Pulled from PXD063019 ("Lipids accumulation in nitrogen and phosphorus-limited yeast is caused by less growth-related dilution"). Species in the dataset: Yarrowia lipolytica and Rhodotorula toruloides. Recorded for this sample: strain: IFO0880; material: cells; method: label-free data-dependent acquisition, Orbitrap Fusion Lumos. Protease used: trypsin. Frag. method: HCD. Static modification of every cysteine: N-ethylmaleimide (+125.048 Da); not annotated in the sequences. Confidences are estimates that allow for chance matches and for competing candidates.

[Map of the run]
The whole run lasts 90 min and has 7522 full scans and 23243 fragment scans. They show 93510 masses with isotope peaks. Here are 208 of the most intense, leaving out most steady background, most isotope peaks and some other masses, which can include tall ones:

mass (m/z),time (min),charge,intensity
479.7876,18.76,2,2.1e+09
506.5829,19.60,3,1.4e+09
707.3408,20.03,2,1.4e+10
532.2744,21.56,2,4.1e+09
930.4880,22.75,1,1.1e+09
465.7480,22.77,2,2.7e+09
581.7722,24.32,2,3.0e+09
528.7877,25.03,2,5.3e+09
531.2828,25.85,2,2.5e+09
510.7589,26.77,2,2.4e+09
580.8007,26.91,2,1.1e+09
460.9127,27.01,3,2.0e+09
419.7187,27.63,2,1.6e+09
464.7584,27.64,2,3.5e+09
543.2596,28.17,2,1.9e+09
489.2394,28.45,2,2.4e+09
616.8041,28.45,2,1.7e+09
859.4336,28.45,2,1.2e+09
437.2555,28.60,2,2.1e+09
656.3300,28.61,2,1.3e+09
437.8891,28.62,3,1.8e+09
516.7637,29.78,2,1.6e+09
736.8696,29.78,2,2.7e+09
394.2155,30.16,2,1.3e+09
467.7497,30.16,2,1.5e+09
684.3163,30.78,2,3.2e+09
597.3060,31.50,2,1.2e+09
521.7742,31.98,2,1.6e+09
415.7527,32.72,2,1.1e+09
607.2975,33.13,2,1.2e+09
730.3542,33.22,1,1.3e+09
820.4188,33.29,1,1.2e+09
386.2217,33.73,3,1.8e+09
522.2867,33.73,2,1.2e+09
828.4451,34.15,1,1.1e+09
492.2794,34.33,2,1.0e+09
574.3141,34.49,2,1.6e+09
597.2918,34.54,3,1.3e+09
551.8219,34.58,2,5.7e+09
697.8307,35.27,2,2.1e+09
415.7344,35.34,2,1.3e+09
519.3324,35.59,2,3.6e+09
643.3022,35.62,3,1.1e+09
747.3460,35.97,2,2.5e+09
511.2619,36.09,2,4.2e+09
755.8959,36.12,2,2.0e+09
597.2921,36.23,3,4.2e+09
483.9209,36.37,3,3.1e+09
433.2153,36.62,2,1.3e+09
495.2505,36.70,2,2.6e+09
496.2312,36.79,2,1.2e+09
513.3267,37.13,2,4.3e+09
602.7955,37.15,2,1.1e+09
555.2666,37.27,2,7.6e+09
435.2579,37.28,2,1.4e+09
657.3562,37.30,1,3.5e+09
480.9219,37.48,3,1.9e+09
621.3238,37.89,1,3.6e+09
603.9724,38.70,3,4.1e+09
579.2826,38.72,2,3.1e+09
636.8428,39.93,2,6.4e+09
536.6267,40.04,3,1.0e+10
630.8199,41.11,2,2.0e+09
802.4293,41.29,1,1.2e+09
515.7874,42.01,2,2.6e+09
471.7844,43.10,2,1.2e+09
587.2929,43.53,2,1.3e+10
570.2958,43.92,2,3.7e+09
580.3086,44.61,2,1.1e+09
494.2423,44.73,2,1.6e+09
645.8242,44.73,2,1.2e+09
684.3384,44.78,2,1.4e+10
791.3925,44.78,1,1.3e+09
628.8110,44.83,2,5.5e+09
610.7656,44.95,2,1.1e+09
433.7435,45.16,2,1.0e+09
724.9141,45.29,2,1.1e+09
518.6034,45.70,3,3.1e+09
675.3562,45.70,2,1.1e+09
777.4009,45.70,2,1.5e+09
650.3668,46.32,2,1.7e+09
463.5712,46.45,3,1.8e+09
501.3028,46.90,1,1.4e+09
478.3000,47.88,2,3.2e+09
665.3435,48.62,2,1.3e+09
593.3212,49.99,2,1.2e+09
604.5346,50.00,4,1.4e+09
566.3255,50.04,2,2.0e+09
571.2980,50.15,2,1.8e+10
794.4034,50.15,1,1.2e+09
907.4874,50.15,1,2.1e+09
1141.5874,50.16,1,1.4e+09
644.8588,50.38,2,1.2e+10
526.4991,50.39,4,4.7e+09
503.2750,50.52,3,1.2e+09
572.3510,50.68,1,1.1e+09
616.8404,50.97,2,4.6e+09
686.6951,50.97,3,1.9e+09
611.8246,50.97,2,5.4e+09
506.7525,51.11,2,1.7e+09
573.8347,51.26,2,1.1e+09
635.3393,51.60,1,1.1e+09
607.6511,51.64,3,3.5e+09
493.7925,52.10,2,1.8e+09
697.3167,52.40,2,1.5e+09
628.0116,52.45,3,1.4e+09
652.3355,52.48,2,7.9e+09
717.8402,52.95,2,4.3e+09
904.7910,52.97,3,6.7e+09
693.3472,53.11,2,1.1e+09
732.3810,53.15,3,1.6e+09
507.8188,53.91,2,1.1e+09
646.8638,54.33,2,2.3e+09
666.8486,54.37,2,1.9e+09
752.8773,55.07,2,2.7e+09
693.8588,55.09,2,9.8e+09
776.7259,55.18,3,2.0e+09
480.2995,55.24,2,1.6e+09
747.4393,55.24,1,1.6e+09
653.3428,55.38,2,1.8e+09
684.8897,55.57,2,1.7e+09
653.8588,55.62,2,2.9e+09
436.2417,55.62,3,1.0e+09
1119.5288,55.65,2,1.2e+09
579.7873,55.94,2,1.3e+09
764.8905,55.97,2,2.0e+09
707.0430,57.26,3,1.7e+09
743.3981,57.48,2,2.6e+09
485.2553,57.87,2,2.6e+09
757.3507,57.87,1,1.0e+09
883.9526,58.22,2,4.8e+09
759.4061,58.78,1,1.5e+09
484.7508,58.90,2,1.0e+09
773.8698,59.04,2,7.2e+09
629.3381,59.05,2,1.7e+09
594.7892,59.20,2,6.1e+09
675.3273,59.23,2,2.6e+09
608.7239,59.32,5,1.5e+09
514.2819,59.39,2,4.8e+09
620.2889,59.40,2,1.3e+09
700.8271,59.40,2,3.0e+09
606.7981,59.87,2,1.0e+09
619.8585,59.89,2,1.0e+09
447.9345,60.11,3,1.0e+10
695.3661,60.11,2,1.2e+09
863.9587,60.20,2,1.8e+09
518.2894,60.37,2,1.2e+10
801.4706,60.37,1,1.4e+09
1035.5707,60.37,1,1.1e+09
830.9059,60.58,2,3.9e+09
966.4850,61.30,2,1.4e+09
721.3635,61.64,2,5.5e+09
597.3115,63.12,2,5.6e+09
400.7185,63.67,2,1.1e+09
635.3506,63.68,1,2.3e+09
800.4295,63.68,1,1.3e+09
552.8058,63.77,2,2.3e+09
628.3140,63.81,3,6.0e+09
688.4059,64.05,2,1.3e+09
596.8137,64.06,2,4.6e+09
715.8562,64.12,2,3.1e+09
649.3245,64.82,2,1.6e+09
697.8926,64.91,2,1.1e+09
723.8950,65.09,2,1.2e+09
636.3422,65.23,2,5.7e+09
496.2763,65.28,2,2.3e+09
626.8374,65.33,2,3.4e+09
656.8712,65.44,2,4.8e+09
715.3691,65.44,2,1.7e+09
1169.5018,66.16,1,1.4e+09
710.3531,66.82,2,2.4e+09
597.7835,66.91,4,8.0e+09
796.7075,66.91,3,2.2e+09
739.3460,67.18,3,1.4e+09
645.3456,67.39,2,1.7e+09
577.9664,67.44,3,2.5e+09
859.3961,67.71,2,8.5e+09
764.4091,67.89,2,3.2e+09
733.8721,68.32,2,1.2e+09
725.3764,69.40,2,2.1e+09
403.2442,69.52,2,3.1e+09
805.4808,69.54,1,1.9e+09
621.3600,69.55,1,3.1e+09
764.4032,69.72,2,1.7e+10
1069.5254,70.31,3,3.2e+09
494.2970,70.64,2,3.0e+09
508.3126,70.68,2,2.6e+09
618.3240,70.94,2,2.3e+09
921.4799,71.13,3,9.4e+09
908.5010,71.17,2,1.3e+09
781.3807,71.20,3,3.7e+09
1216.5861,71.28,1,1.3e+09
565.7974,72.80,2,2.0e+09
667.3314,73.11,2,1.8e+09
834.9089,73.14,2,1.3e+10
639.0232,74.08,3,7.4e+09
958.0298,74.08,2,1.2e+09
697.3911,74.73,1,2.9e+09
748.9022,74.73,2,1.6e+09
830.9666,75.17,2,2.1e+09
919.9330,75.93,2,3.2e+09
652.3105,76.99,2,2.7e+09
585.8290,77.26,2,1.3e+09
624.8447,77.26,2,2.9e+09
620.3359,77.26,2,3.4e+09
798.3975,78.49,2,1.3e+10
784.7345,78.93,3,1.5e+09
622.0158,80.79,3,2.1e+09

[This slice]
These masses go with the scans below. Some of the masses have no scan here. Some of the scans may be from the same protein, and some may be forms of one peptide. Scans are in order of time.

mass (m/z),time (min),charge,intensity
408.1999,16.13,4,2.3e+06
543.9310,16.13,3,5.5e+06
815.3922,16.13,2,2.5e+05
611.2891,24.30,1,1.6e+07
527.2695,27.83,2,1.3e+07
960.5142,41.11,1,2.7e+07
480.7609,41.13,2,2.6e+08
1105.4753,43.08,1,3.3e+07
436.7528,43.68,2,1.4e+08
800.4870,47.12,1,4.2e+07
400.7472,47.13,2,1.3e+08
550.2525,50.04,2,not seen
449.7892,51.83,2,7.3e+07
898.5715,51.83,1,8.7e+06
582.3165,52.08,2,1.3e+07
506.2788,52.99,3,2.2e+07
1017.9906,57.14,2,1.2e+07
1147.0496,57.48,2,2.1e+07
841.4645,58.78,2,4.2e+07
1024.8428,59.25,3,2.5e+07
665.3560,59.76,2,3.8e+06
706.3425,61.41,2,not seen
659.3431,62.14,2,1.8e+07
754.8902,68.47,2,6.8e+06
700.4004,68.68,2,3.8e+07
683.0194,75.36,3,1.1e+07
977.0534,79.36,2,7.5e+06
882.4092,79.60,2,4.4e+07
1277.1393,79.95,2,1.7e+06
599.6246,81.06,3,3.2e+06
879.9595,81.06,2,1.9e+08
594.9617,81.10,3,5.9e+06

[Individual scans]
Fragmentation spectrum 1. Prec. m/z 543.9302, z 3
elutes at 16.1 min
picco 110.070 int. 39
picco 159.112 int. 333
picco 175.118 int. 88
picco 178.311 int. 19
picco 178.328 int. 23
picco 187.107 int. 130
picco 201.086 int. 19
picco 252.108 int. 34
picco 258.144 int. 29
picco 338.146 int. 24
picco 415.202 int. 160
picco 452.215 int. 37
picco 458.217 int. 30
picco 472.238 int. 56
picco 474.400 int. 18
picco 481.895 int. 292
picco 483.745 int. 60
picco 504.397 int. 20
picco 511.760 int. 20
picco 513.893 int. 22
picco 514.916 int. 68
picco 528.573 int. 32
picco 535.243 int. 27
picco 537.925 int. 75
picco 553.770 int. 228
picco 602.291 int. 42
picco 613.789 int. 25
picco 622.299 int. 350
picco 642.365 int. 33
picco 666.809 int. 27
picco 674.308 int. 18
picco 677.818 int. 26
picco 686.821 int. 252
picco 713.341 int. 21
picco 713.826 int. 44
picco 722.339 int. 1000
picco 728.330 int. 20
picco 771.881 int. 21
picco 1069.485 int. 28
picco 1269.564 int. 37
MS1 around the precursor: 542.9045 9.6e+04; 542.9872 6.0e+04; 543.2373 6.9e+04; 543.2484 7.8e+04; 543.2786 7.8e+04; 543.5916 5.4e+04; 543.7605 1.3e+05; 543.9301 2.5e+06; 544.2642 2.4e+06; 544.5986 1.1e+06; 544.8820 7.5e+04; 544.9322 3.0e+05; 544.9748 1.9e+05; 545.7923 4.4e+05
Explained peaks: 175.118 y1 +R | 602.291 y5 | 472.238 y8++ +NAR | 553.770 y9++ +Y | 622.299 y10++ +H | 686.821 y11++ +E | 458.217 y11+++ | 722.339 y12++ +A | 481.895 y12+++ | 771.881 y13++ +V | 514.916 y13+++ | 187.107 b2 +SV | 258.144 b3 +A | 728.330 b13++ | 613.789 y10-NH3++ | 677.818 y11-H2O++ | 713.341 y12-H2O++ | 713.826 y12-NH3++ | 159.112 a2 | 537.925 p-H2O+++ | 201.086 int(AE) | 338.146 int(AEH) | 110.070 imm(H)
Match: SVAEHYNARPNTDR (0.98)
From: mRNA cap guanine-N(7) methyltransferase (RHTO0S_07e02322g, A0A061AY99)

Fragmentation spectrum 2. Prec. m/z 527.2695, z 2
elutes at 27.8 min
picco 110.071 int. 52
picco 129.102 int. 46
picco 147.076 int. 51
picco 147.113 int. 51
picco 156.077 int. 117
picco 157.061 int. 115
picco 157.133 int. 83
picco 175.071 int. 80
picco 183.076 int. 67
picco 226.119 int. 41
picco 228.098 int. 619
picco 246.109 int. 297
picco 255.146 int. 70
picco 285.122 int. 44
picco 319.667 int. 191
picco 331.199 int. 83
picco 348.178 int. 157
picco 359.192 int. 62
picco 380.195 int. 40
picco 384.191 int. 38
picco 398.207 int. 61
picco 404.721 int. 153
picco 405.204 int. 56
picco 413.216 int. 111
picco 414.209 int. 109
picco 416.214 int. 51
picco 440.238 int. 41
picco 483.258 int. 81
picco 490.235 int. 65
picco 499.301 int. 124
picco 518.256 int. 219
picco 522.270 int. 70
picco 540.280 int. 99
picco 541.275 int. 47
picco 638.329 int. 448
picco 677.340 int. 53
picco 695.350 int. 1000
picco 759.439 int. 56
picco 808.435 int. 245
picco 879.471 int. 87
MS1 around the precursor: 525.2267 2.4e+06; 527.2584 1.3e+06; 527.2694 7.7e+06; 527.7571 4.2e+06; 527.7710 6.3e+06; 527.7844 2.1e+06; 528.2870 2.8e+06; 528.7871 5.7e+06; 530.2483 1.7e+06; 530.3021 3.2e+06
Explained peaks: 156.077 y1 +H | 255.146 y2 +V | 413.216 y4 +SA | 541.275 y5 +Q | 638.329 y6 +P | 319.667 y6++ | 695.350 y7 +G | 348.178 y7++ | 808.435 y8 +L | 404.721 y8++ | 879.471 y9 +A | 440.238 y9++ | 175.071 b2 +SS | 246.109 b3 +A | 359.192 b4 +L | 416.214 b5 +G | 677.340 y7-H2O | 157.061 b2-H2O | 228.098 b3-H2O | 398.207 b5-H2O | 147.076 a2 | 331.199 a4 | 226.119 int(PQ) | 384.191 int(PQSA) | 483.258 int(PQSAV) | 110.071 imm(H)
Match: SSALGPQSAVH (0.99)
From: WD40-repeat-containing domain protein (AAT19DRAFT_14871, A0A2T0A943)

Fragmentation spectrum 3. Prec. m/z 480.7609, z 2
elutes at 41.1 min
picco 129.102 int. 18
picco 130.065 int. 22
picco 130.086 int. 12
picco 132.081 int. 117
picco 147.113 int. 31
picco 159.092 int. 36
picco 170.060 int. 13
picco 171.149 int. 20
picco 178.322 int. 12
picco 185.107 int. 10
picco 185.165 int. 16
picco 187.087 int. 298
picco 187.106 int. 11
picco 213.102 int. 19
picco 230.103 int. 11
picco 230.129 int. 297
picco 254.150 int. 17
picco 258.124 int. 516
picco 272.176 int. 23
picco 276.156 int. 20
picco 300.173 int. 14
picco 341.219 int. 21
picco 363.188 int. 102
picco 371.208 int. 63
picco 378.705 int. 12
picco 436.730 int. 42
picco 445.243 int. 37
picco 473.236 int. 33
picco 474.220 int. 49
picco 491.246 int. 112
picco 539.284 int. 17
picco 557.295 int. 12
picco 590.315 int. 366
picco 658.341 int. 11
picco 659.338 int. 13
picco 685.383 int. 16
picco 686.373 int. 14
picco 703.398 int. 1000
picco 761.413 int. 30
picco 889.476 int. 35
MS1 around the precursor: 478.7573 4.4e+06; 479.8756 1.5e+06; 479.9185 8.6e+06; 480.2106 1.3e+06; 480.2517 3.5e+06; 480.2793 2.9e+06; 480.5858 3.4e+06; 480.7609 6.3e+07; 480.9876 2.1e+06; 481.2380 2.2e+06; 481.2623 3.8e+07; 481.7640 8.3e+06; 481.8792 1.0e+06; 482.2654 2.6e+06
Explained peaks: 147.113 y1 +K | 276.156 y2 +E | 363.188 y3 +S | 491.246 y4 +Q | 590.315 y5 +V | 703.398 y6 +L | 889.476 y7 +W | 445.243 y7++ | 258.124 b2 +AW | 371.208 b3 +L | 129.102 y1-H2O | 130.086 y1-NH3 | 473.236 y4-H2O | 474.220 y4-NH3 | 685.383 y6-H2O | 686.373 y6-NH3 | 436.730 y7-NH3++ | 230.129 a2 | 272.176 int(WL-CO) | 300.173 int(WL) | 341.219 int(LVQ) | 159.092 imm(W)
Match: AWLVQSEK (0.99)
From: eIF-2-alpha kinase activator GCN1 (FGENESH: predicted gene_2.539, A0A0K3C738)

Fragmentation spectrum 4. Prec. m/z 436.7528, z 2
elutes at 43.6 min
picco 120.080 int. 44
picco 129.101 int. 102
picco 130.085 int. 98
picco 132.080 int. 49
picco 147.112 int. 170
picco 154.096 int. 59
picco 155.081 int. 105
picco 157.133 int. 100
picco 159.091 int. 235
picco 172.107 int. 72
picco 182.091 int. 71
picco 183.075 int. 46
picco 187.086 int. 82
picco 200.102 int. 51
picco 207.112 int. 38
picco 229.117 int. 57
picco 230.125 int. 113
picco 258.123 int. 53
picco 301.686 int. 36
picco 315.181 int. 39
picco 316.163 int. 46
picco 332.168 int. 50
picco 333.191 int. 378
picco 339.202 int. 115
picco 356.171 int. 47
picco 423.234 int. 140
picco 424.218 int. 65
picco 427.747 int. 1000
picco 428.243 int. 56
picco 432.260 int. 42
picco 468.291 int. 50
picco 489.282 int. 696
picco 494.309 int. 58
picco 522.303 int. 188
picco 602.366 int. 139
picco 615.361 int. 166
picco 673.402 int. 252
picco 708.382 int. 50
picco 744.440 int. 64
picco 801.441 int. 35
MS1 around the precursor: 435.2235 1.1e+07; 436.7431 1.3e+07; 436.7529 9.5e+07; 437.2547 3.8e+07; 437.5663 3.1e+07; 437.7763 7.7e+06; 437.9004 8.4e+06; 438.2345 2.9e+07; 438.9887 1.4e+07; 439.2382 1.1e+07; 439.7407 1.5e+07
Explained peaks: 147.112 y1 +K | 333.191 y2 +W | 432.260 y3 +V | 489.282 y4 +G | 602.366 y5 +I | 301.686 y5++ | 673.402 y6 +A | 744.440 y7 +A | 200.102 b2 +QA | 129.101 y1-H2O | 130.085 y1-NH3 | 315.181 y2-H2O | 316.163 y2-NH3 | 182.091 b2-H2O | 183.075 b2-NH3 | 423.234 b5-H2O | 424.218 b5-NH3 | 522.303 b6-H2O | 708.382 b7-H2O | 172.107 a2 | 427.747 p-H2O++ | 428.243 p-NH3++ | 159.091 imm(W)
Match: QAAIGVWK (0.99)
From: eIF-2-alpha kinase activator GCN1 (FGENESH: predicted gene_2.539, A0A0K3C738)

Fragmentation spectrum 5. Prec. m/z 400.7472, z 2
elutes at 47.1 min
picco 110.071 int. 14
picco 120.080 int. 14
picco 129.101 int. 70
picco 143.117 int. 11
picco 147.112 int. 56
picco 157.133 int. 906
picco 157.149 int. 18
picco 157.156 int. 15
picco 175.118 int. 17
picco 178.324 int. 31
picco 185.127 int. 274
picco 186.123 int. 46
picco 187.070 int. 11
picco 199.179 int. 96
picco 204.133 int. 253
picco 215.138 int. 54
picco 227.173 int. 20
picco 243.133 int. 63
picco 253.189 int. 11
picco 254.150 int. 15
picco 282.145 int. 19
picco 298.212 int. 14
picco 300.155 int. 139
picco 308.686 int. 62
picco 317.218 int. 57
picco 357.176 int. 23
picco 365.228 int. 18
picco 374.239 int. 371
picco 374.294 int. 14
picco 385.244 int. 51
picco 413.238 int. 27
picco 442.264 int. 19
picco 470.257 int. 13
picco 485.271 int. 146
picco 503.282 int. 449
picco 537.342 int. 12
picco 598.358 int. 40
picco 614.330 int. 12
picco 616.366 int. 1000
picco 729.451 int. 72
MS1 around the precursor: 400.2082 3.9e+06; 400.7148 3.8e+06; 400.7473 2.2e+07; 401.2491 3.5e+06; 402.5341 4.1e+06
Explained peaks: 147.112 y1 +K | 204.133 y2 +G | 317.218 y3 +L | 374.239 y4 +G | 503.282 y5 +E | 616.366 y6 +I | 308.686 y6++ | 729.451 y7 +L | 365.228 y7++ | 185.127 b2 +AL | 298.212 b3 +I | 129.101 y1-H2O | 186.123 y2-H2O | 485.271 y5-H2O | 598.358 y6-H2O | 157.133 a2 | 187.070 int(EG) | 199.179 int(LI-CO) | 215.138 int(IE-CO) | 227.173 int(LI) | 243.133 int(IE) | 282.145 int(IEG-H2O) | 300.155 int(IEG) | 357.176 int(EGLG) | 413.238 int(LIEG)
Match: ALIEGLGK (0.99)
From: eIF-2-alpha kinase activator GCN1 (FGENESH: predicted gene_2.539, A0A0K3C738)

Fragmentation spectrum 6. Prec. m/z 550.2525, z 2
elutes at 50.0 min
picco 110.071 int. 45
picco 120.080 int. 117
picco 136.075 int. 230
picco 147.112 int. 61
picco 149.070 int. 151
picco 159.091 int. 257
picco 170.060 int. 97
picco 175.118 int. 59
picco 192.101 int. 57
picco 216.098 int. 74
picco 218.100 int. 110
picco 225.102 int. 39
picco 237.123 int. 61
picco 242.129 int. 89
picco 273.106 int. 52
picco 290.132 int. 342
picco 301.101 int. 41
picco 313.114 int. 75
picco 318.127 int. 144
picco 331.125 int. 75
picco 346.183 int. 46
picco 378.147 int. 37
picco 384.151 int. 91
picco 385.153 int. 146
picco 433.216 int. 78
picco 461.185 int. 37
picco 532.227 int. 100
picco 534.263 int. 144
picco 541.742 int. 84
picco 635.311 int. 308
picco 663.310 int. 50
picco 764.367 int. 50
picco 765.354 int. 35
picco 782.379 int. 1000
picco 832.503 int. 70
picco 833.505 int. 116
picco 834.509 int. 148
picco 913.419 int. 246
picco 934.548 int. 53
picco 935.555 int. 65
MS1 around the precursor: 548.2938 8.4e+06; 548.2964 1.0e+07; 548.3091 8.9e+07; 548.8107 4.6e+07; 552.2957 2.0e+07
Explained peaks: 175.118 y1 +R | 346.183 y3 +GN | 433.216 y4 +S | 534.263 y5 +T | 635.311 y6 +T | 782.379 y7 +F | 913.419 y8 +M | 318.127 b2 +WM | 764.367 y7-H2O | 765.354 y7-NH3 | 290.132 a2 | 541.742 p-NH3++ | 120.080 imm(F) | 159.091 imm(W)
Match: WMFTTSGNR (0.99)
From: WD40-repeat-containing domain protein (AAT19DRAFT_14871, A0A2T0A943)

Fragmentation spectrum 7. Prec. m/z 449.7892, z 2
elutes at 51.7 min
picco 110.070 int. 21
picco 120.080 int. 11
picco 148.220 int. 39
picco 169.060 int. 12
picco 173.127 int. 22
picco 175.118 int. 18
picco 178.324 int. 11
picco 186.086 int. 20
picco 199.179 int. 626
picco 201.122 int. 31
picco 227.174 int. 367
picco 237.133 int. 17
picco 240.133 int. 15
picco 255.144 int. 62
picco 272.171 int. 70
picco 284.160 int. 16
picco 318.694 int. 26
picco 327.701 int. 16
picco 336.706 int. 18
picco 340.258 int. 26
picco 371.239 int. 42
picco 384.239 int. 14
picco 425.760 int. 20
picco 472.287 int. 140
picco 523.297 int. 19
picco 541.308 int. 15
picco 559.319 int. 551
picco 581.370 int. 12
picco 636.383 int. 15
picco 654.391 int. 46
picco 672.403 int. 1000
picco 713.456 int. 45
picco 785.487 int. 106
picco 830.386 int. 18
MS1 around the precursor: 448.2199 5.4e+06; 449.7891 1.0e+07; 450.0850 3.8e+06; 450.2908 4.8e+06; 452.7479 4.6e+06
Explained peaks: 175.118 y1 +R | 272.171 y2 +P | 371.239 y3 +V | 472.287 y4 +T | 559.319 y5 +S | 672.403 y6 +L | 336.706 y6++ | 785.487 y7 +L | 227.174 b2 +LL | 340.258 b3 +L | 255.144 y2-NH3 | 541.308 y5-H2O | 654.391 y6-H2O | 327.701 y6-H2O++ | 384.239 y7-H2O++ | 199.179 a2 | 173.127 int(LS-CO) | 201.122 int(LS)
Match: LLLSTVPR (0.99)
From: eIF-2-alpha kinase activator GCN1 (FGENESH: predicted gene_2.539, A0A0K3C738)

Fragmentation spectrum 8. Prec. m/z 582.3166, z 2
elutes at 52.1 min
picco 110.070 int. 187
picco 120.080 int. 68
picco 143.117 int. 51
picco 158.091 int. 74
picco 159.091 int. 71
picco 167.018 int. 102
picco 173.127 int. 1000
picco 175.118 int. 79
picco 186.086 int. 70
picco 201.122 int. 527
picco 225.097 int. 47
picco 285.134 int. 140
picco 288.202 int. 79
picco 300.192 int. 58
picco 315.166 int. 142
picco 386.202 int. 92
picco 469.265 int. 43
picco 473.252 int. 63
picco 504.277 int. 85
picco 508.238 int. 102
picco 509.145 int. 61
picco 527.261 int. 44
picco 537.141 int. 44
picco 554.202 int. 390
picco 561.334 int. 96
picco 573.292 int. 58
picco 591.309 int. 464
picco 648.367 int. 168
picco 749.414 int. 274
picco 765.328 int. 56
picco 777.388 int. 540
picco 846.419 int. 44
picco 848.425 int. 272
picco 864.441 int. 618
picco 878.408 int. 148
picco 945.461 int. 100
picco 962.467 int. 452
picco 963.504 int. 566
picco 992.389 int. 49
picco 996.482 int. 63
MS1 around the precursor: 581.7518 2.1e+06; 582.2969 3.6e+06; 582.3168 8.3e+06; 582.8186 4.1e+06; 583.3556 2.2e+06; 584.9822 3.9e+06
Explained peaks: 175.118 y1 +R | 561.334 y5 | 648.367 y6 +S | 749.414 y7 +T | 864.441 y8 +D | 963.504 y9 +V | 201.122 b2 +SL | 300.192 b3 +V | 158.091 y1-NH3 | 473.252 y9-H2O++ | 173.127 a2
Match: SLVDTSSLSVR (0.99)
From: eIF-2-alpha kinase activator GCN1 (FGENESH: predicted gene_2.539, A0A0K3C738)

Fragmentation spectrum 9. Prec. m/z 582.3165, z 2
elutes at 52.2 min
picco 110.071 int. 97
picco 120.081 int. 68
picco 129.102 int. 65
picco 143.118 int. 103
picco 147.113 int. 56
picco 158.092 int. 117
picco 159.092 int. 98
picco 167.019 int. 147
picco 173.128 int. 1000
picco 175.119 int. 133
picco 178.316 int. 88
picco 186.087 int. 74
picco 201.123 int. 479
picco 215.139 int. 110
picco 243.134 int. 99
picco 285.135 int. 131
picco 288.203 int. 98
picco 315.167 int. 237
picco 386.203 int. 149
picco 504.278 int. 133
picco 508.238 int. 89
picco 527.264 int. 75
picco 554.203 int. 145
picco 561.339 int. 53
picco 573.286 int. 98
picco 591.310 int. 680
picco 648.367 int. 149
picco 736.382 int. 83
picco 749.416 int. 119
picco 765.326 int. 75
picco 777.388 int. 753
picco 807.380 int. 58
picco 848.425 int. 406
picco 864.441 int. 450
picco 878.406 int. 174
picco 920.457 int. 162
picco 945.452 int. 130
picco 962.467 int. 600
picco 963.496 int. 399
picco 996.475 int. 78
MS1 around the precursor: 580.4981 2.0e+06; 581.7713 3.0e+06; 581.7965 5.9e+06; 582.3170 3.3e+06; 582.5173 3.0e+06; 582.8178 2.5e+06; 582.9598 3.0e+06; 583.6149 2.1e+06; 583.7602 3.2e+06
The same precursor as scan 8 and at about the same time. Recurring here: that scan's b2, y1, y5, y6, y7 and y8.
Explained peaks: 175.119 y1 +R | 561.339 y5 | 648.367 y6 +S | 749.416 y7 +T | 864.441 y8 +D | 201.123 b2 +SL | 158.092 y1-NH3 | 173.128 a2
Match: SLVDTSSLSVR (0.99)
From: eIF-2-alpha kinase activator GCN1 (FGENESH: predicted gene_2.539, A0A0K3C738)

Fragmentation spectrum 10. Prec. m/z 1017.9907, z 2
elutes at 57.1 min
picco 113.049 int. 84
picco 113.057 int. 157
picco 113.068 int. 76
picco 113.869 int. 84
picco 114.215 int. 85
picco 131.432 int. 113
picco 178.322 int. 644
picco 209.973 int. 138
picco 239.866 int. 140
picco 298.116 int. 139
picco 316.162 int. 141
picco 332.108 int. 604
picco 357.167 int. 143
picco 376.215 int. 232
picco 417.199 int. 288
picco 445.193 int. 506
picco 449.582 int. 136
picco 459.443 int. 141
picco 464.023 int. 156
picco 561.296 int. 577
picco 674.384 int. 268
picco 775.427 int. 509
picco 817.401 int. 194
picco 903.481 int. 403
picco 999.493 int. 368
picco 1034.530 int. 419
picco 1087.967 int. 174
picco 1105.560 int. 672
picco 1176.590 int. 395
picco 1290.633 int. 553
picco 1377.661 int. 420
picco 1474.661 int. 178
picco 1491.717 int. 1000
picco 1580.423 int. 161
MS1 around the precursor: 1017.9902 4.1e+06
Explained peaks: 376.215 y4 | 561.296 y6 +GQ | 674.384 y7 +L | 775.427 y8 +T | 903.481 y9 +Q | 1034.530 y10 +M | 1105.560 y11 +A | 1176.590 y12 +A | 1290.633 y13 +N | 1377.661 y14 +S | 1491.717 y15 +N | 332.108 b3 +TDD | 445.193 b4 +L | 1474.661 b14 | 417.199 a4
Match: TDDLVNSNAAMQTLGQTGAK (0.99)
From: eIF-2-alpha kinase activator GCN1 (FGENESH: predicted gene_2.539, A0A0K3C738)

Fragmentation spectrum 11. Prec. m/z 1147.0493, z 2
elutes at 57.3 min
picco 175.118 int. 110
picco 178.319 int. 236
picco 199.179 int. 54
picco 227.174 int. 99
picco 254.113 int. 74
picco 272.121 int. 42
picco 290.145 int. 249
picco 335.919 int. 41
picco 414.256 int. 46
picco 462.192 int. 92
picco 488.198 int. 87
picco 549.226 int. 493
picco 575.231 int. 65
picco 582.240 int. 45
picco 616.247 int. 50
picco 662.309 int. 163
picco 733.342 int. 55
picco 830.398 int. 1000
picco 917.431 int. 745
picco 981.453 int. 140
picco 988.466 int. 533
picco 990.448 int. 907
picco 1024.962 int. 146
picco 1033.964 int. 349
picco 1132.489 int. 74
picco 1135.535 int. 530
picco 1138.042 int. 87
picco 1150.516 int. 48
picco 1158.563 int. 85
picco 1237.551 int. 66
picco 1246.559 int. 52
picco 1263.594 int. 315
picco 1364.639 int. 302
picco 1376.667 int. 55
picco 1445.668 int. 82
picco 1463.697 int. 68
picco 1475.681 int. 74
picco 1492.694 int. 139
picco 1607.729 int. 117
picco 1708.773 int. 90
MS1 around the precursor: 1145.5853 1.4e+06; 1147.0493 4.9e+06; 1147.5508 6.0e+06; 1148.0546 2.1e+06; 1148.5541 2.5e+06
Explained peaks: 175.118 y1 +R | 290.145 y2 +D | 462.192 y4 +GD | 549.226 y5 +S | 662.309 y6 +I | 733.342 y7 +A | 830.398 y8 +P | 917.431 y9 +S | 988.466 y10 +A | 1135.535 y11 +F | 1263.594 y12 +Q | 1364.639 y13 +T | 1492.694 y14 +Q | 1607.729 y15 +D | 1708.773 y16 +T | 990.448 y19++ +PSS | 1033.964 y20++ +S | 227.174 b2 +LL | 1158.563 b11 | 1376.667 b13 +FA | 1463.697 b14 +S | 1246.559 y12-NH3 | 1475.681 y14-NH3 | 1024.962 y20-H2O++ | 199.179 a2 | 1138.042 p-H2O++ | 488.198 int(PSSTD)
Match: LLSPSSTDQTQFASPAISGDDR (0.99)
From: Diaminohydroxyphosphoribosylamino-pyrimidine deaminase (FGENESH: predicted gene_7.373, A0A0K3CHL2)

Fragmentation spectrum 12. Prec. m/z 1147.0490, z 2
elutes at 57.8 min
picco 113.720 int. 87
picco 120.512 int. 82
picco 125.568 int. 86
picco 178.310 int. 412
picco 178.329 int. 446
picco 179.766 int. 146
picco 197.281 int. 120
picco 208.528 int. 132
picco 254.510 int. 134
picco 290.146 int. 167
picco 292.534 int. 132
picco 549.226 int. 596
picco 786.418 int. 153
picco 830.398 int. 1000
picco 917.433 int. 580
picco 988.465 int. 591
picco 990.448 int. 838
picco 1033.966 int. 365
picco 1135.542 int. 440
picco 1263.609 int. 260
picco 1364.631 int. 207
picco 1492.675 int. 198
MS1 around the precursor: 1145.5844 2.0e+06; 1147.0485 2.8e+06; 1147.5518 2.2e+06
The same precursor as scan 11 and at about the same time. Shared peaks include scan 11's y8, y9, y10, y11, y12, y13, y19++ and y20++.
Explained peaks: 290.146 y2 +DR | 549.226 y5 +SGD | 830.398 y8 +PAI | 917.433 y9 +S | 988.465 y10 +A | 1135.542 y11 +F | 1263.609 y12 +Q | 1364.631 y13 +T | 990.448 y19++ | 1033.966 y20++ +S
Match: LLSPSSTDQTQFASPAISGDDR (0.99)
From: Diaminohydroxyphosphoribosylamino-pyrimidine deaminase (FGENESH: predicted gene_7.373, A0A0K3CHL2)

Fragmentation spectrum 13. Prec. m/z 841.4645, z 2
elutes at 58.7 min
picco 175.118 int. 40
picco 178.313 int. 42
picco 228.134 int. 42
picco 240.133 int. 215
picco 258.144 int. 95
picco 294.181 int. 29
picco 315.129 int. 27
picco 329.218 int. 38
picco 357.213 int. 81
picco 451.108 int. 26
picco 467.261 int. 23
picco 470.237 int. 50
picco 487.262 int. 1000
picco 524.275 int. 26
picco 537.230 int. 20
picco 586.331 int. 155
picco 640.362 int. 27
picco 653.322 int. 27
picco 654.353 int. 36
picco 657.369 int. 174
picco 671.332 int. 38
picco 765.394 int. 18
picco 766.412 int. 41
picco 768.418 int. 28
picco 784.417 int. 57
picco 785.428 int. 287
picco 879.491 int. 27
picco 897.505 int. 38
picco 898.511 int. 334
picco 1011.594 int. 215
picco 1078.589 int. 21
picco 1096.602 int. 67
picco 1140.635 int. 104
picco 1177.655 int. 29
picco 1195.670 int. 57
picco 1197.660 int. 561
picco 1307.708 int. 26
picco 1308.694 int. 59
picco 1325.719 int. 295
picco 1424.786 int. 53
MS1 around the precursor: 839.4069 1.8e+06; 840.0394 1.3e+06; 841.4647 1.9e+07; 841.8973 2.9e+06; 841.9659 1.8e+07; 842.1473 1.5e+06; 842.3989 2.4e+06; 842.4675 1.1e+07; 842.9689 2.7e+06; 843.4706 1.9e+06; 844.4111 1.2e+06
Explained peaks: 175.118 y1 +R | 487.262 y4 +PSQ | 586.331 y5 +V | 657.369 y6 +A | 785.428 y7 +Q | 898.511 y8 +I | 1011.594 y9 +I | 1140.635 y10 +E | 1197.660 y11 +G | 1325.719 y12 +Q | 1424.786 y13 +V | 258.144 b3 +GSI | 357.213 b4 +V | 671.332 b7 +QGE | 784.417 b8 +I | 897.505 b9 +I | 1096.602 b11 +QA | 1195.670 b12 +V | 470.237 y4-NH3 | 1307.708 y12-H2O | 1308.694 y12-NH3 | 654.353 y12-H2O++ | 240.133 b3-H2O | 467.261 b5-H2O | 653.322 b7-H2O | 766.412 b8-H2O | 879.491 b9-H2O | 1078.589 b11-H2O | 1177.655 b12-H2O | 329.218 a4 | 228.134 int(VQ) | 315.129 int(QGE)
Match: GSIVQGEIIQAVPSQR (0.99)
From: ADC synthase (FGENESH: predicted gene_7.14, A0A0K3CFQ4)

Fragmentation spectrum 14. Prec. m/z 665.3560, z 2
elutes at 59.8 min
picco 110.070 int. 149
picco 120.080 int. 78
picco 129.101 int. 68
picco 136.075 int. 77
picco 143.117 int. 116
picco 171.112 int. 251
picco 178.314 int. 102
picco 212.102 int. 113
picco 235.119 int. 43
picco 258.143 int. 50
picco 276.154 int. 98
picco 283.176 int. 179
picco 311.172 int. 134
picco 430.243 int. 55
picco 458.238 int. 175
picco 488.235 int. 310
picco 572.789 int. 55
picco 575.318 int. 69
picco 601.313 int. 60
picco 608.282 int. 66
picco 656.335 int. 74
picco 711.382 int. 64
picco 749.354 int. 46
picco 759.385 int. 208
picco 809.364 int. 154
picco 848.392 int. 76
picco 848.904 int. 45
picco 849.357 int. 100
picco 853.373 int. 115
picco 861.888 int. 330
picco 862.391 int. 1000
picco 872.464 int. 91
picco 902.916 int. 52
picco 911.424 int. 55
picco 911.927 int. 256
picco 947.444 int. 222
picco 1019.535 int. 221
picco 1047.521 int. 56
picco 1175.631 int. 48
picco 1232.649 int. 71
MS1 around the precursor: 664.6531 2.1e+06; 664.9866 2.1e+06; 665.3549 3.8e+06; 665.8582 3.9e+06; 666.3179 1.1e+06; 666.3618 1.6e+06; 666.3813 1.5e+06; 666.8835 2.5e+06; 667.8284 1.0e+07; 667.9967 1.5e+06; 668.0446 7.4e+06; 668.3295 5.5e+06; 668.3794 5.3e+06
Explained peaks: 276.154 y2 +EK | 488.235 y4 +PD | 601.313 y5 +I | 759.385 y7 +GT | 872.464 y8 +I | 1019.535 y9 +F | 1175.631 y11 +GV | 1232.649 y12 +G | 212.102 b3 +PGG | 311.172 b4 +V | 458.238 b5 +F | 129.101 y1-H2O | 258.143 y2-H2O | 711.382 b8-H2O | 283.176 a4 | 430.243 a5 | 120.080 imm(F)
Match: PGGVFIGTIPDEK (0.99)
From: mRNA cap guanine-N(7) methyltransferase (RHTO0S_07e02322g, A0A061AY99)

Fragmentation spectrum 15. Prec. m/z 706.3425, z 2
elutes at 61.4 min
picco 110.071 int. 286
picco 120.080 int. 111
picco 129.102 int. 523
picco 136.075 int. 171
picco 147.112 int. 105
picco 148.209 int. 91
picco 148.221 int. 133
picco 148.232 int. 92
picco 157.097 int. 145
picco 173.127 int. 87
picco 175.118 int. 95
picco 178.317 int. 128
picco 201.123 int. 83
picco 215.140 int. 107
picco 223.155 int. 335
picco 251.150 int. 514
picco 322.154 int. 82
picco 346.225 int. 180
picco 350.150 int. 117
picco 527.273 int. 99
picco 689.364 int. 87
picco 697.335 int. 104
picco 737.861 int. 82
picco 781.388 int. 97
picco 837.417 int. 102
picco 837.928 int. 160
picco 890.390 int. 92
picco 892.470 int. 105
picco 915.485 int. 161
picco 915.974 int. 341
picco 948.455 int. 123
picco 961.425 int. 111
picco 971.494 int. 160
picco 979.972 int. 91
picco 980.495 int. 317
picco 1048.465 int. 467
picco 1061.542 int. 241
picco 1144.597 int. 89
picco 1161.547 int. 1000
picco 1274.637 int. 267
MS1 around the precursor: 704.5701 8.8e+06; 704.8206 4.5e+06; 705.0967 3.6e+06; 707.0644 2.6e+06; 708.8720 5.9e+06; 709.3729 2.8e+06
Explained peaks: 175.118 y1 +R | 890.390 y6 | 961.425 y7 +A | 1048.465 y8 +S | 1161.547 y9 +L | 1274.637 y10 +L | 251.150 b2 +HL | 346.225 b3-H2O | 223.155 a2 | 697.335 p-H2O++ | 110.071 imm(H)
Match: HLLSASWDCVR (0.99)
From: WD40-repeat-containing domain protein (AAT19DRAFT_14871, A0A2T0A943)

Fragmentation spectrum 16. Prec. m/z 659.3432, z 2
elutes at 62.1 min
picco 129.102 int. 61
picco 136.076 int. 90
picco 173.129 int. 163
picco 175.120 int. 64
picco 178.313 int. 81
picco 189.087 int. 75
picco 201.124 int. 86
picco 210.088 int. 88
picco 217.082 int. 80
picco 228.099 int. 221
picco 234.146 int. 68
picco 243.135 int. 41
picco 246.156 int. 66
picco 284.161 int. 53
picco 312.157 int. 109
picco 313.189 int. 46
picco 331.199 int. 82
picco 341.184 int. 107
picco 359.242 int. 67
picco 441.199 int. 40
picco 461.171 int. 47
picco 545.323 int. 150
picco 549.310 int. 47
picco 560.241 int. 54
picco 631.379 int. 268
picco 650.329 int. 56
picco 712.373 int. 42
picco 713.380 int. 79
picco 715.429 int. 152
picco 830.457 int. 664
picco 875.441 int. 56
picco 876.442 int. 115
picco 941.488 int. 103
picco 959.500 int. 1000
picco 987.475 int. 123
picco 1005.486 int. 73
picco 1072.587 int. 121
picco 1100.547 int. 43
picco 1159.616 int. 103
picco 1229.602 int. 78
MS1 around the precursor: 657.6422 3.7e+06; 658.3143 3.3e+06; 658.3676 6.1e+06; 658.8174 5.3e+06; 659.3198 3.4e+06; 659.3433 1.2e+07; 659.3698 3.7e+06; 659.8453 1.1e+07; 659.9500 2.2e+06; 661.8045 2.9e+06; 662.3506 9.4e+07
Explained peaks: 175.120 y1 +R | 246.156 y2 +A | 359.242 y3 +L | 545.323 y4 +W | 715.429 y6 +GI | 830.457 y7 +D | 959.500 y8 +E | 1072.587 y9 +I | 1159.616 y10 +S | 941.488 y8-H2O | 228.099 b3-H2O | 341.184 b4-H2O | 173.129 int(SI-CO) | 201.124 int(SI) | 243.135 int(IE)
Match: ASSIEDGIWLAR (0.99)
From: eIF-2-alpha kinase activator GCN1 (FGENESH: predicted gene_2.539, A0A0K3C738)

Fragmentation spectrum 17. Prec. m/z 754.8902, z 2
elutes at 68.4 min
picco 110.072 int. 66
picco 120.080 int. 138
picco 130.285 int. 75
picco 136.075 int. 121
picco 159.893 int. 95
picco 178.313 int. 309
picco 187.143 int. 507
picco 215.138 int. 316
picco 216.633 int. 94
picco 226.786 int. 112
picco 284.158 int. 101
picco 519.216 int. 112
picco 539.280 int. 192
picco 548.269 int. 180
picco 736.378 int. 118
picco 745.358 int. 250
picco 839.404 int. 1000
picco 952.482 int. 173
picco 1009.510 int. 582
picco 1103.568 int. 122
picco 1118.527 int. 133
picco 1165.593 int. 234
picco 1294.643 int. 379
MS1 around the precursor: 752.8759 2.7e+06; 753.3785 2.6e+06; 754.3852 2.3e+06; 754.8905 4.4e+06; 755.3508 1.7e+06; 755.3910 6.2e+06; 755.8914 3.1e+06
Explained peaks: 548.269 y5 | 839.404 y8 +PGH | 952.482 y9 +L | 1009.510 y10 +G | 1165.593 y12 +GV | 1294.643 y13 +E | 215.138 b2 +TI | 539.280 b6-H2O | 187.143 a2 | 110.072 imm(H) | 120.080 imm(F)
Match: TIEGVGLPGHPVEGF (0.90)
From: eIF-2-alpha kinase activator GCN1 (FGENESH: predicted gene_2.539, A0A0K3C738)

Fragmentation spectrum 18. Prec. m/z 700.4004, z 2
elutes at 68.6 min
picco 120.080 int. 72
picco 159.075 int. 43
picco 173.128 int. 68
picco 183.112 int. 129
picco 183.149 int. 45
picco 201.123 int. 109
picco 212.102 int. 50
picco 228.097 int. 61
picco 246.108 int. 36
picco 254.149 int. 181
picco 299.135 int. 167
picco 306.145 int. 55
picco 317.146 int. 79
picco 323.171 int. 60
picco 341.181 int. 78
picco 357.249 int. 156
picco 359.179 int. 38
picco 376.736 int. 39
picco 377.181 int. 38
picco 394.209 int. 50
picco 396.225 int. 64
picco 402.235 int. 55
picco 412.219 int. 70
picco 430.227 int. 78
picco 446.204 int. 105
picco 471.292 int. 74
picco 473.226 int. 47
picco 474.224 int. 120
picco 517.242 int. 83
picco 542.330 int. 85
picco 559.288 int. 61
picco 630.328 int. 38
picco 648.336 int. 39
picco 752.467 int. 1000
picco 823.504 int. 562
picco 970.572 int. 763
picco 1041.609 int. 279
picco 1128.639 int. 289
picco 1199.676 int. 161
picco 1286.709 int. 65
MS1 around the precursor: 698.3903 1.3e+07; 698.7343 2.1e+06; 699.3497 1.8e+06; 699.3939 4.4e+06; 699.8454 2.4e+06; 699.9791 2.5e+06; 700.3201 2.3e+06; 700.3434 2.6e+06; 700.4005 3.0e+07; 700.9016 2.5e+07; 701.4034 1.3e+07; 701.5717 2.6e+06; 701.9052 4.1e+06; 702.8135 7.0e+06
Explained peaks: 357.249 y3 +PIK | 471.292 y4 +N | 542.330 y5 +A | 752.467 y7 +PI | 376.736 y7++ | 823.504 y8 +A | 970.572 y9 +F | 1041.609 y10 +A | 1128.639 y11 +S | 1199.676 y12 +A | 1286.709 y13 +S | 201.123 b2 +LS | 430.227 b5 +ASA | 648.336 b7 +FA | 183.112 b2-H2O | 254.149 b3-H2O | 341.181 b4-H2O | 412.219 b5-H2O | 559.288 b6-H2O | 630.328 b7-H2O | 173.128 a2 | 402.235 a5 | 159.075 int(SA) | 212.102 int(NP) | 228.097 int(SAS-H2O) | 246.108 int(SAS) | 306.145 int(SAF) | 317.146 int(SASA) | 377.181 int(ASAF) | 396.225 int(PIAN) | 120.080 imm(F)
Match: LSASAFAPIANPIK (0.99)
From: S-formylglutathione hydrolase (FGENESH: predicted gene_10.302, A0A0K3CIW3)

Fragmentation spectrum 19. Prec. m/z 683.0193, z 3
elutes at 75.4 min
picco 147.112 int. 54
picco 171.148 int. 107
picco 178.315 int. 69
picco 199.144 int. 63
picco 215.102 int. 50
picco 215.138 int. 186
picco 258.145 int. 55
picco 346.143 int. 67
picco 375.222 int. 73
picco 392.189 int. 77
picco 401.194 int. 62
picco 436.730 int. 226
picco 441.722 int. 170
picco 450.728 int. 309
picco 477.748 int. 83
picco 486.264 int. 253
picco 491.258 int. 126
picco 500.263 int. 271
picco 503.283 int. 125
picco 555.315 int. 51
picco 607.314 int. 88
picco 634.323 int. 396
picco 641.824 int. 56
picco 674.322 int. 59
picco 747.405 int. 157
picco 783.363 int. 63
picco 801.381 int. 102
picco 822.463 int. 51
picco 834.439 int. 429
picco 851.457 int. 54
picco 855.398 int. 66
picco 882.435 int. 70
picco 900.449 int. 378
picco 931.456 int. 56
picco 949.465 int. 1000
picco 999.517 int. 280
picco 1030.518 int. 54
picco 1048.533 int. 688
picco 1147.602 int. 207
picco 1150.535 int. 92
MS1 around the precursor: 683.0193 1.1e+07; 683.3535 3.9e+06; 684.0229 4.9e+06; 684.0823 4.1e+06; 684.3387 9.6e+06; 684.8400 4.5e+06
Explained peaks: 147.112 y1 +K | 375.222 y3 +VE | 503.283 y4 +Q | 634.323 y5 +M | 747.405 y6 +L | 834.439 y7 +S | 949.465 y8 +D | 1048.533 y9 +V | 1147.602 y10 +V | 258.145 y2-H2O | 931.456 y8-H2O | 1030.518 y9-H2O | 171.148 int(VV-CO) | 199.144 int(VV) | 215.102 int(VD)
Match: VCKP(ox)ETVVVDSLMQVEK with an M+2 precursor (0.70)
From: ADC synthase (FGENESH: predicted gene_7.14, A0A0K3CFQ4), if the peptide is right

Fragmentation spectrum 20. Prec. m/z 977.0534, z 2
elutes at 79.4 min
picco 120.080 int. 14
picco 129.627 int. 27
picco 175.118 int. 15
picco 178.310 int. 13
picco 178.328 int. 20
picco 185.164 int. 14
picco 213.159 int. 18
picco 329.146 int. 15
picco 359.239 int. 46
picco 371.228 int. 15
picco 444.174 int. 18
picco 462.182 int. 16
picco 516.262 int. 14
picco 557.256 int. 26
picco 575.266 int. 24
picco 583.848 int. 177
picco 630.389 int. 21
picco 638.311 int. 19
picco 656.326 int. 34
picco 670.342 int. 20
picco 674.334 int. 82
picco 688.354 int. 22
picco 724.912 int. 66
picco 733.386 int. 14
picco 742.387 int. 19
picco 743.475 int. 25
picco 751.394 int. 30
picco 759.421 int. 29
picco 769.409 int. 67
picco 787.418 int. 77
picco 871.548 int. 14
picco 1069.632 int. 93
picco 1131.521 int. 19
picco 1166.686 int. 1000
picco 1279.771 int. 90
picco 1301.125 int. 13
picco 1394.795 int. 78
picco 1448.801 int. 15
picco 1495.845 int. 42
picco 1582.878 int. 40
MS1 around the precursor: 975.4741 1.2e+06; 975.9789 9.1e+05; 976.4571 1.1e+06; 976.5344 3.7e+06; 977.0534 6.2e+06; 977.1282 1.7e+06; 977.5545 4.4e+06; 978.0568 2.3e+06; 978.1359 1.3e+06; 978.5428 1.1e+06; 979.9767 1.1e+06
Explained peaks: 175.118 y1 +R | 359.239 y3 +AL | 630.389 y6 +SAI | 743.475 y7 +L | 1069.632 y10 +PTQ | 1166.686 y11 +P | 583.848 y11++ | 1279.771 y12 +L | 1394.795 y13 +D | 1495.845 y14 +T | 1582.878 y15 +S | 213.159 b2 +VL | 371.228 b4 +GT | 674.334 b7 +STD | 787.418 b8 +L | 656.326 b7-H2O | 769.409 b8-H2O | 185.164 a2 | 759.421 a8
Match: VLGTSTDLPPTQLSAIALR (0.99)
From: eIF-2-alpha kinase activator GCN1 (FGENESH: predicted gene_2.539, A0A0K3C738)

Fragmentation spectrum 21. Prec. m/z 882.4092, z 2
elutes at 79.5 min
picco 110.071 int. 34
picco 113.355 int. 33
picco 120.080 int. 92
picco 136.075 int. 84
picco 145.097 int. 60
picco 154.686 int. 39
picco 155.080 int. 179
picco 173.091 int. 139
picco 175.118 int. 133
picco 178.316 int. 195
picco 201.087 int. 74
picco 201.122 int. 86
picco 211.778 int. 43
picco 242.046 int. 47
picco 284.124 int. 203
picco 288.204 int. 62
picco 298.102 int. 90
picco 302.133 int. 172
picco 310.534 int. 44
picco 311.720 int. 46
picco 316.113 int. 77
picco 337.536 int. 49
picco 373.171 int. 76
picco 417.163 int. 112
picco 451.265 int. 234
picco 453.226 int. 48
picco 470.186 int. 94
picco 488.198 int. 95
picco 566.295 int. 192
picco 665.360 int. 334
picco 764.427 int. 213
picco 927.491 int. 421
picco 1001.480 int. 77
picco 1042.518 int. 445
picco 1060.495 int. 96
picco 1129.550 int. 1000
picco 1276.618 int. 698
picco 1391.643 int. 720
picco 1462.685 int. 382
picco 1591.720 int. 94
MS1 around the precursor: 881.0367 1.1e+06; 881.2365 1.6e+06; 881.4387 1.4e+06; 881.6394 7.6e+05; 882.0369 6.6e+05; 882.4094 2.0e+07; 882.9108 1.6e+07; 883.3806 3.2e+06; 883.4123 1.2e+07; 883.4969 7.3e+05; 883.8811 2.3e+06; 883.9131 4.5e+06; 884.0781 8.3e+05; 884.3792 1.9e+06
Explained peaks: 175.118 y1 +R | 288.204 y2 +I | 451.265 y3 +Y | 566.295 y4 +D | 665.360 y5 +V | 764.427 y6 +V | 927.491 y7 +Y | 1042.518 y8 +D | 1129.550 y9 +S | 1276.618 y10 +F | 1391.643 y11 +D | 1462.685 y12 +A | 1591.720 y13 +E | 173.091 b2 +AT | 302.133 b3 +E | 373.171 b4 +A | 488.198 b5 +D | 155.080 b2-H2O | 284.124 b3-H2O | 470.186 b5-H2O | 145.097 a2 | 201.087 int(EA) | 298.102 int(EAD-H2O) | 316.113 int(EAD) | 417.163 int(TEAD) | 120.080 imm(F) | 136.075 imm(Y)
Match: ATEADFSDYVVDYIR (0.99)
From: eIF-2-alpha kinase activator GCN1 (FGENESH: predicted gene_2.539, A0A0K3C738)

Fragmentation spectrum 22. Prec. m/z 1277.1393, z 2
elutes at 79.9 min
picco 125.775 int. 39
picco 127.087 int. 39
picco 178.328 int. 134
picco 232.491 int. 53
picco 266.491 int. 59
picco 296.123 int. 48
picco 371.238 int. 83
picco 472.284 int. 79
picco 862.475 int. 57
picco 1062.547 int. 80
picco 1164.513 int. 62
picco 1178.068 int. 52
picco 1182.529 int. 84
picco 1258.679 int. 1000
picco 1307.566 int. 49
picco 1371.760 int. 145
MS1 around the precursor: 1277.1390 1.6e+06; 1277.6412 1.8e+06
Explained peaks: 371.238 y3 +PVR | 472.284 y4 +T | 862.475 y7 +QVY | 1062.547 y9 +AE | 1258.679 y11 +PV | 1371.760 y12 +L | 1182.529 b11 | 1164.513 b11-H2O
Match: TLYSSGSEEDLLPVAEQVYTPVR (0.90)
From: eIF-2-alpha kinase activator GCN1 (FGENESH: predicted gene_2.539, A0A0K3C738)

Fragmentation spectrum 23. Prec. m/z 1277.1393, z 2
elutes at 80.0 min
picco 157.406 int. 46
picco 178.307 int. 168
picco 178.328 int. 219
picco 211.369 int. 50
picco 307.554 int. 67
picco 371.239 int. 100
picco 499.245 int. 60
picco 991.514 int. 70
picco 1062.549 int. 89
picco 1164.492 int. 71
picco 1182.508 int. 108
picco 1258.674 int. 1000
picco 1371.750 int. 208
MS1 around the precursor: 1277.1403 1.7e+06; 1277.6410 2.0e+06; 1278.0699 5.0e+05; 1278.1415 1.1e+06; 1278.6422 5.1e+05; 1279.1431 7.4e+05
The same precursor as scan 22 and at about the same time. Shared peaks include that scan's b11, y3, y9, y11 and y12.
Explained peaks: 371.239 y3 +PVR | 991.514 y8 | 1062.549 y9 +A | 1258.674 y11 +PV | 1371.750 y12 +L | 1182.508 b11 | 1164.492 b11-H2O
Match: TLYSSGSEEDLLPVAEQVYTPVR (0.60)
From: eIF-2-alpha kinase activator GCN1 (FGENESH: predicted gene_2.539, A0A0K3C738), if the peptide is right

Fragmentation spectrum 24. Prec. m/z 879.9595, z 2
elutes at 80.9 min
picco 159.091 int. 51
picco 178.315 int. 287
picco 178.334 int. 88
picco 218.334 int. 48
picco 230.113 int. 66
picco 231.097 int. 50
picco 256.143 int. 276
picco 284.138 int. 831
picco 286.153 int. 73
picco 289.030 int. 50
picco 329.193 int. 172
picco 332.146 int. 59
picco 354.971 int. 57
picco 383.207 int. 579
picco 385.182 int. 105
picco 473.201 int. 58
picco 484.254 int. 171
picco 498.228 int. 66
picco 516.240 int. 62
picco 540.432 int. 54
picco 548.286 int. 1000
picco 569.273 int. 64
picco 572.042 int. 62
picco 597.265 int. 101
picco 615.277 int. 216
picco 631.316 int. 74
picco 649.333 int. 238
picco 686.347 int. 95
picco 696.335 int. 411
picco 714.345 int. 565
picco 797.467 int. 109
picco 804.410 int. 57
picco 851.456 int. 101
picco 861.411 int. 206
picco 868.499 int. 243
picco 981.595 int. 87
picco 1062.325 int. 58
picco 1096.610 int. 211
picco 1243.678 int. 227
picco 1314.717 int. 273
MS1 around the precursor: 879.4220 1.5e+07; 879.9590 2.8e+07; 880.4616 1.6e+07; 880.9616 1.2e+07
Explained peaks: 329.193 y3 +GPR | 797.467 y7 | 868.499 y8 +A | 1096.610 y10 +DI | 1243.678 y11 +F | 1314.717 y12 +A | 230.113 b3 +SAA | 516.240 b6 +SQA | 498.228 b6-H2O
Match: SAASQAFDIAQQVIGPR (0.99)
From: eIF-2-alpha kinase activator GCN1 (FGENESH: predicted gene_2.539, A0A0K3C738)

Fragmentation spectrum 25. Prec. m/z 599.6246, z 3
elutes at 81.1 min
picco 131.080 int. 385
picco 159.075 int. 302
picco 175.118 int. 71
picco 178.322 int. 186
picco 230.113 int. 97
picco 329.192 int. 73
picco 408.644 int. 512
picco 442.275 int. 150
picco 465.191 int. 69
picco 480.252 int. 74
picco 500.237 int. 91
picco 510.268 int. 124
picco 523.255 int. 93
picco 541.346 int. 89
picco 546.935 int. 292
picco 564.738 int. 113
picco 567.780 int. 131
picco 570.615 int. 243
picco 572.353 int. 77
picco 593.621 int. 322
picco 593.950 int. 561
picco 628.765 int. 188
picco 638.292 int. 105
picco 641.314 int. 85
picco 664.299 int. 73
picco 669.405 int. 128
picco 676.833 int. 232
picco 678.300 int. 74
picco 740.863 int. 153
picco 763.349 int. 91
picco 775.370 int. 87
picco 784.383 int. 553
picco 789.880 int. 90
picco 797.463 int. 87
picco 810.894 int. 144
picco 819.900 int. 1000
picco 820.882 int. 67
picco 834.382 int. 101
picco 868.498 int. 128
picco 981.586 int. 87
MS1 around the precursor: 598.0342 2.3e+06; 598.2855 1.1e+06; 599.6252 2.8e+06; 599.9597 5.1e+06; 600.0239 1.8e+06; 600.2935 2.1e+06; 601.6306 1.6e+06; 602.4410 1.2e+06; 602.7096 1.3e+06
Compared with scan 24, the neutral mass is about 37.95 Da heavier. Recurring here: scan 24's b3, y3, y7 and y8.
Explained peaks: 175.118 y1 +R | 329.192 y3 +GP | 442.275 y4 +I | 541.346 y5 +V | 669.405 y6 +Q | 797.463 y7 +Q | 868.498 y8 +A | 981.586 y9 +I | 567.780 y10++ +D(ca) | 641.314 y11++ +F | 676.833 y12++ +A | 740.863 y13++ +Q | 784.383 y14++ +S | 523.255 y14+++ | 819.900 y15++ +A | 546.935 y15+++ | 570.615 y16+++ +A | 159.075 b2 +SA | 230.113 b3 +A | 775.370 y14-H2O++ | 810.894 y15-H2O++ | 131.080 a2 | 593.621 p-H2O+++ | 593.950 p-NH3+++
Match: SAASQAFDIAQQVIGPR and a calcium ion in place of two protons (+37.947 Da), position not fixed by the fragments (0.90)
From: eIF-2-alpha kinase activator GCN1 (FGENESH: predicted gene_2.539, A0A0K3C738)

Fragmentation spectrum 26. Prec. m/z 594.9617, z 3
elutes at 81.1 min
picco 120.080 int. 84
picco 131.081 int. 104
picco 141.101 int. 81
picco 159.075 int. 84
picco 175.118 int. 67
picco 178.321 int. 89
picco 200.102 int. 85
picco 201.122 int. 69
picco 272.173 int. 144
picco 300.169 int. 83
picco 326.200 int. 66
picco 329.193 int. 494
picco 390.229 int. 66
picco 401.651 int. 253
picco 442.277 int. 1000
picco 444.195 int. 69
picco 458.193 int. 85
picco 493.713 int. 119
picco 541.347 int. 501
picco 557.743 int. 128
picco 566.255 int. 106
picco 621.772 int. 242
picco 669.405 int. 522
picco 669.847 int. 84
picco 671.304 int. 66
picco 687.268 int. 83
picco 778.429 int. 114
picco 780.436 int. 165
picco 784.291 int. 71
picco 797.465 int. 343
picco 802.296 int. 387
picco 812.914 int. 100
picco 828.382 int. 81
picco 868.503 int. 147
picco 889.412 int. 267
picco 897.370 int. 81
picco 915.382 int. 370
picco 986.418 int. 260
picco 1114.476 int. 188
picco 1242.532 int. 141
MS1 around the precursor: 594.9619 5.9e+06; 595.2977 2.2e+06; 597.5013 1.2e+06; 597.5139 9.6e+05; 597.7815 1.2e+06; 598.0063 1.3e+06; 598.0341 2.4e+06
Relative to scan 24, the neutral mass is about 23.96 Da heavier. The peaks in common include that scan's y3, y7 and y8.
Explained peaks: 175.118 y1 +R | 272.173 y2 +P | 329.193 y3 +G | 442.277 y4 +I | 541.347 y5 +V | 669.405 y6 +Q | 797.465 y7 +Q | 868.503 y8 +A | 669.847 y12++ | 812.914 y15++ +ASQ | 159.075 b2 +SA | 802.296 b8 | 915.382 b9 +I | 986.418 b10 +A | 1114.476 b11 +Q | 1242.532 b12 +Q | 780.436 y7-NH3 | 784.291 b8-H2O | 897.370 b9-H2O | 131.081 a2 | 200.102 int(QA) | 120.080 imm(F)
Match: SAASQAFDIAQQVIGPR + an aluminium ion in place of three protons (+23.958 Da) (site open) (0.90)
From: eIF-2-alpha kinase activator GCN1 (FGENESH: predicted gene_2.539, A0A0K3C738)

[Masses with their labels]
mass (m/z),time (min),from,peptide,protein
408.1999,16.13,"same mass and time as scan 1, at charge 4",SVAEHYNARPNTDR,mRNA cap guanine-N(7) methyltransferase (A0A061AY99)
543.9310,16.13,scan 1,SVAEHYNARPNTDR,mRNA cap guanine-N(7) methyltransferase (A0A061AY99)
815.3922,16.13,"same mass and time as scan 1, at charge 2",SVAEHYNARPNTDR,mRNA cap guanine-N(7) methyltransferase (A0A061AY99)
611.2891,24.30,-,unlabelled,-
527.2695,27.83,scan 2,SSALGPQSAVH,WD40-repeat-containing domain protein (A0A2T0A943)
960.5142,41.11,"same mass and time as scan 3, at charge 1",AWLVQSEK,eIF-2-alpha kinase activator GCN1 (A0A0K3C738)
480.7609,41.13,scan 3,AWLVQSEK,eIF-2-alpha kinase activator GCN1 (A0A0K3C738)
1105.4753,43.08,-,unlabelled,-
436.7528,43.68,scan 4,QAAIGVWK,eIF-2-alpha kinase activator GCN1 (A0A0K3C738)
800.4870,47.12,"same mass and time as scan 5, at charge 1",ALIEGLGK,eIF-2-alpha kinase activator GCN1 (A0A0K3C738)
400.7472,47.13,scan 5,ALIEGLGK,eIF-2-alpha kinase activator GCN1 (A0A0K3C738)
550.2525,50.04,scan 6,WMFTTSGNR,WD40-repeat-containing domain protein (A0A2T0A943)
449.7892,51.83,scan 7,LLLSTVPR,eIF-2-alpha kinase activator GCN1 (A0A0K3C738)
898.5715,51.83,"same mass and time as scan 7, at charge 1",LLLSTVPR,eIF-2-alpha kinase activator GCN1 (A0A0K3C738)
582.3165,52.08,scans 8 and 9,SLVDTSSLSVR,eIF-2-alpha kinase activator GCN1 (A0A0K3C738)
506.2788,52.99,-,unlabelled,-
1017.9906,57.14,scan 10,TDDLVNSNAAMQTLGQTGAK,eIF-2-alpha kinase activator GCN1 (A0A0K3C738)
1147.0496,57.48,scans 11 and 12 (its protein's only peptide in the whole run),LLSPSSTDQTQFASPAISGDDR,Diaminohydroxyphosphoribosylamino-pyrimidine deaminase (A0A0K3CHL2) (rests on one peptide)
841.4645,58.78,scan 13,GSIVQGEIIQAVPSQR,ADC synthase (A0A0K3CFQ4)
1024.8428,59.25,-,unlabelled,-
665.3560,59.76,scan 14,PGGVFIGTIPDEK,mRNA cap guanine-N(7) methyltransferase (A0A061AY99)
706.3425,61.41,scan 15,HLLSASWDCVR,WD40-repeat-containing domain protein (A0A2T0A943)
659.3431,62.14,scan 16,ASSIEDGIWLAR,eIF-2-alpha kinase activator GCN1 (A0A0K3C738)
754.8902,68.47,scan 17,TIEGVGLPGHPVEGF,eIF-2-alpha kinase activator GCN1 (A0A0K3C738)
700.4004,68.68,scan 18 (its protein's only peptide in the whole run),LSASAFAPIANPIK,S-formylglutathione hydrolase (A0A0K3CIW3) (rests on one peptide)
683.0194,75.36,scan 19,VCKP(ox)ETVVVDSLMQVEK with an M+2 precursor (uncertain),"ADC synthase (A0A0K3CFQ4), if the peptide is right"
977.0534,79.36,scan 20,VLGTSTDLPPTQLSAIALR,eIF-2-alpha kinase activator GCN1 (A0A0K3C738)
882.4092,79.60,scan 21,ATEADFSDYVVDYIR,eIF-2-alpha kinase activator GCN1 (A0A0K3C738)
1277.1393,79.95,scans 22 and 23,TLYSSGSEEDLLPVAEQVYTPVR,eIF-2-alpha kinase activator GCN1 (A0A0K3C738)
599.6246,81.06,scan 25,SAASQAFDIAQQVIGPR + a calcium ion in place of two protons (+37.947 Da) (site open),eIF-2-alpha kinase activator GCN1 (A0A0K3C738)
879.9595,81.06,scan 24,SAASQAFDIAQQVIGPR,eIF-2-alpha kinase activator GCN1 (A0A0K3C738)
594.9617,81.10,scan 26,SAASQAFDIAQQVIGPR + an aluminium ion in place of three protons (+23.958 Da) (site open),eIF-2-alpha kinase activator GCN1 (A0A0K3C738)

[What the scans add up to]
- Scans 1 and 14: 2 peptides of mRNA cap guanine-N(7) methyltransferase (RHTO0S_07e02322g, A0A061AY99). These scans cover residues 120-133 and 277-289 of its 418 residues.
- Scans 2, 6 and 15: 3 peptides of WD40-repeat-containing domain protein (AAT19DRAFT_14871, A0A2T0A943). These scans cover residues 151-161, 478-488 and 561-569 of its 588 residues.
- Scans 3, 4, 5, 7, 8, 9, 10, 16, 17, 20, 21, 22, 24, 25 and 26: 12 peptides of eIF-2-alpha kinase activator GCN1 (FGENESH: predicted gene_2.539, A0A0K3C738). These scans cover residues 56-63, 354-376, 540-559, 572-583, 651-658, 1885-1892, 1915-1922, 2036-2052, 2199-2213, 2256-2270, 2370-2380 and 2485-2503 of its 2569 residues. Scan 23 may belong here too.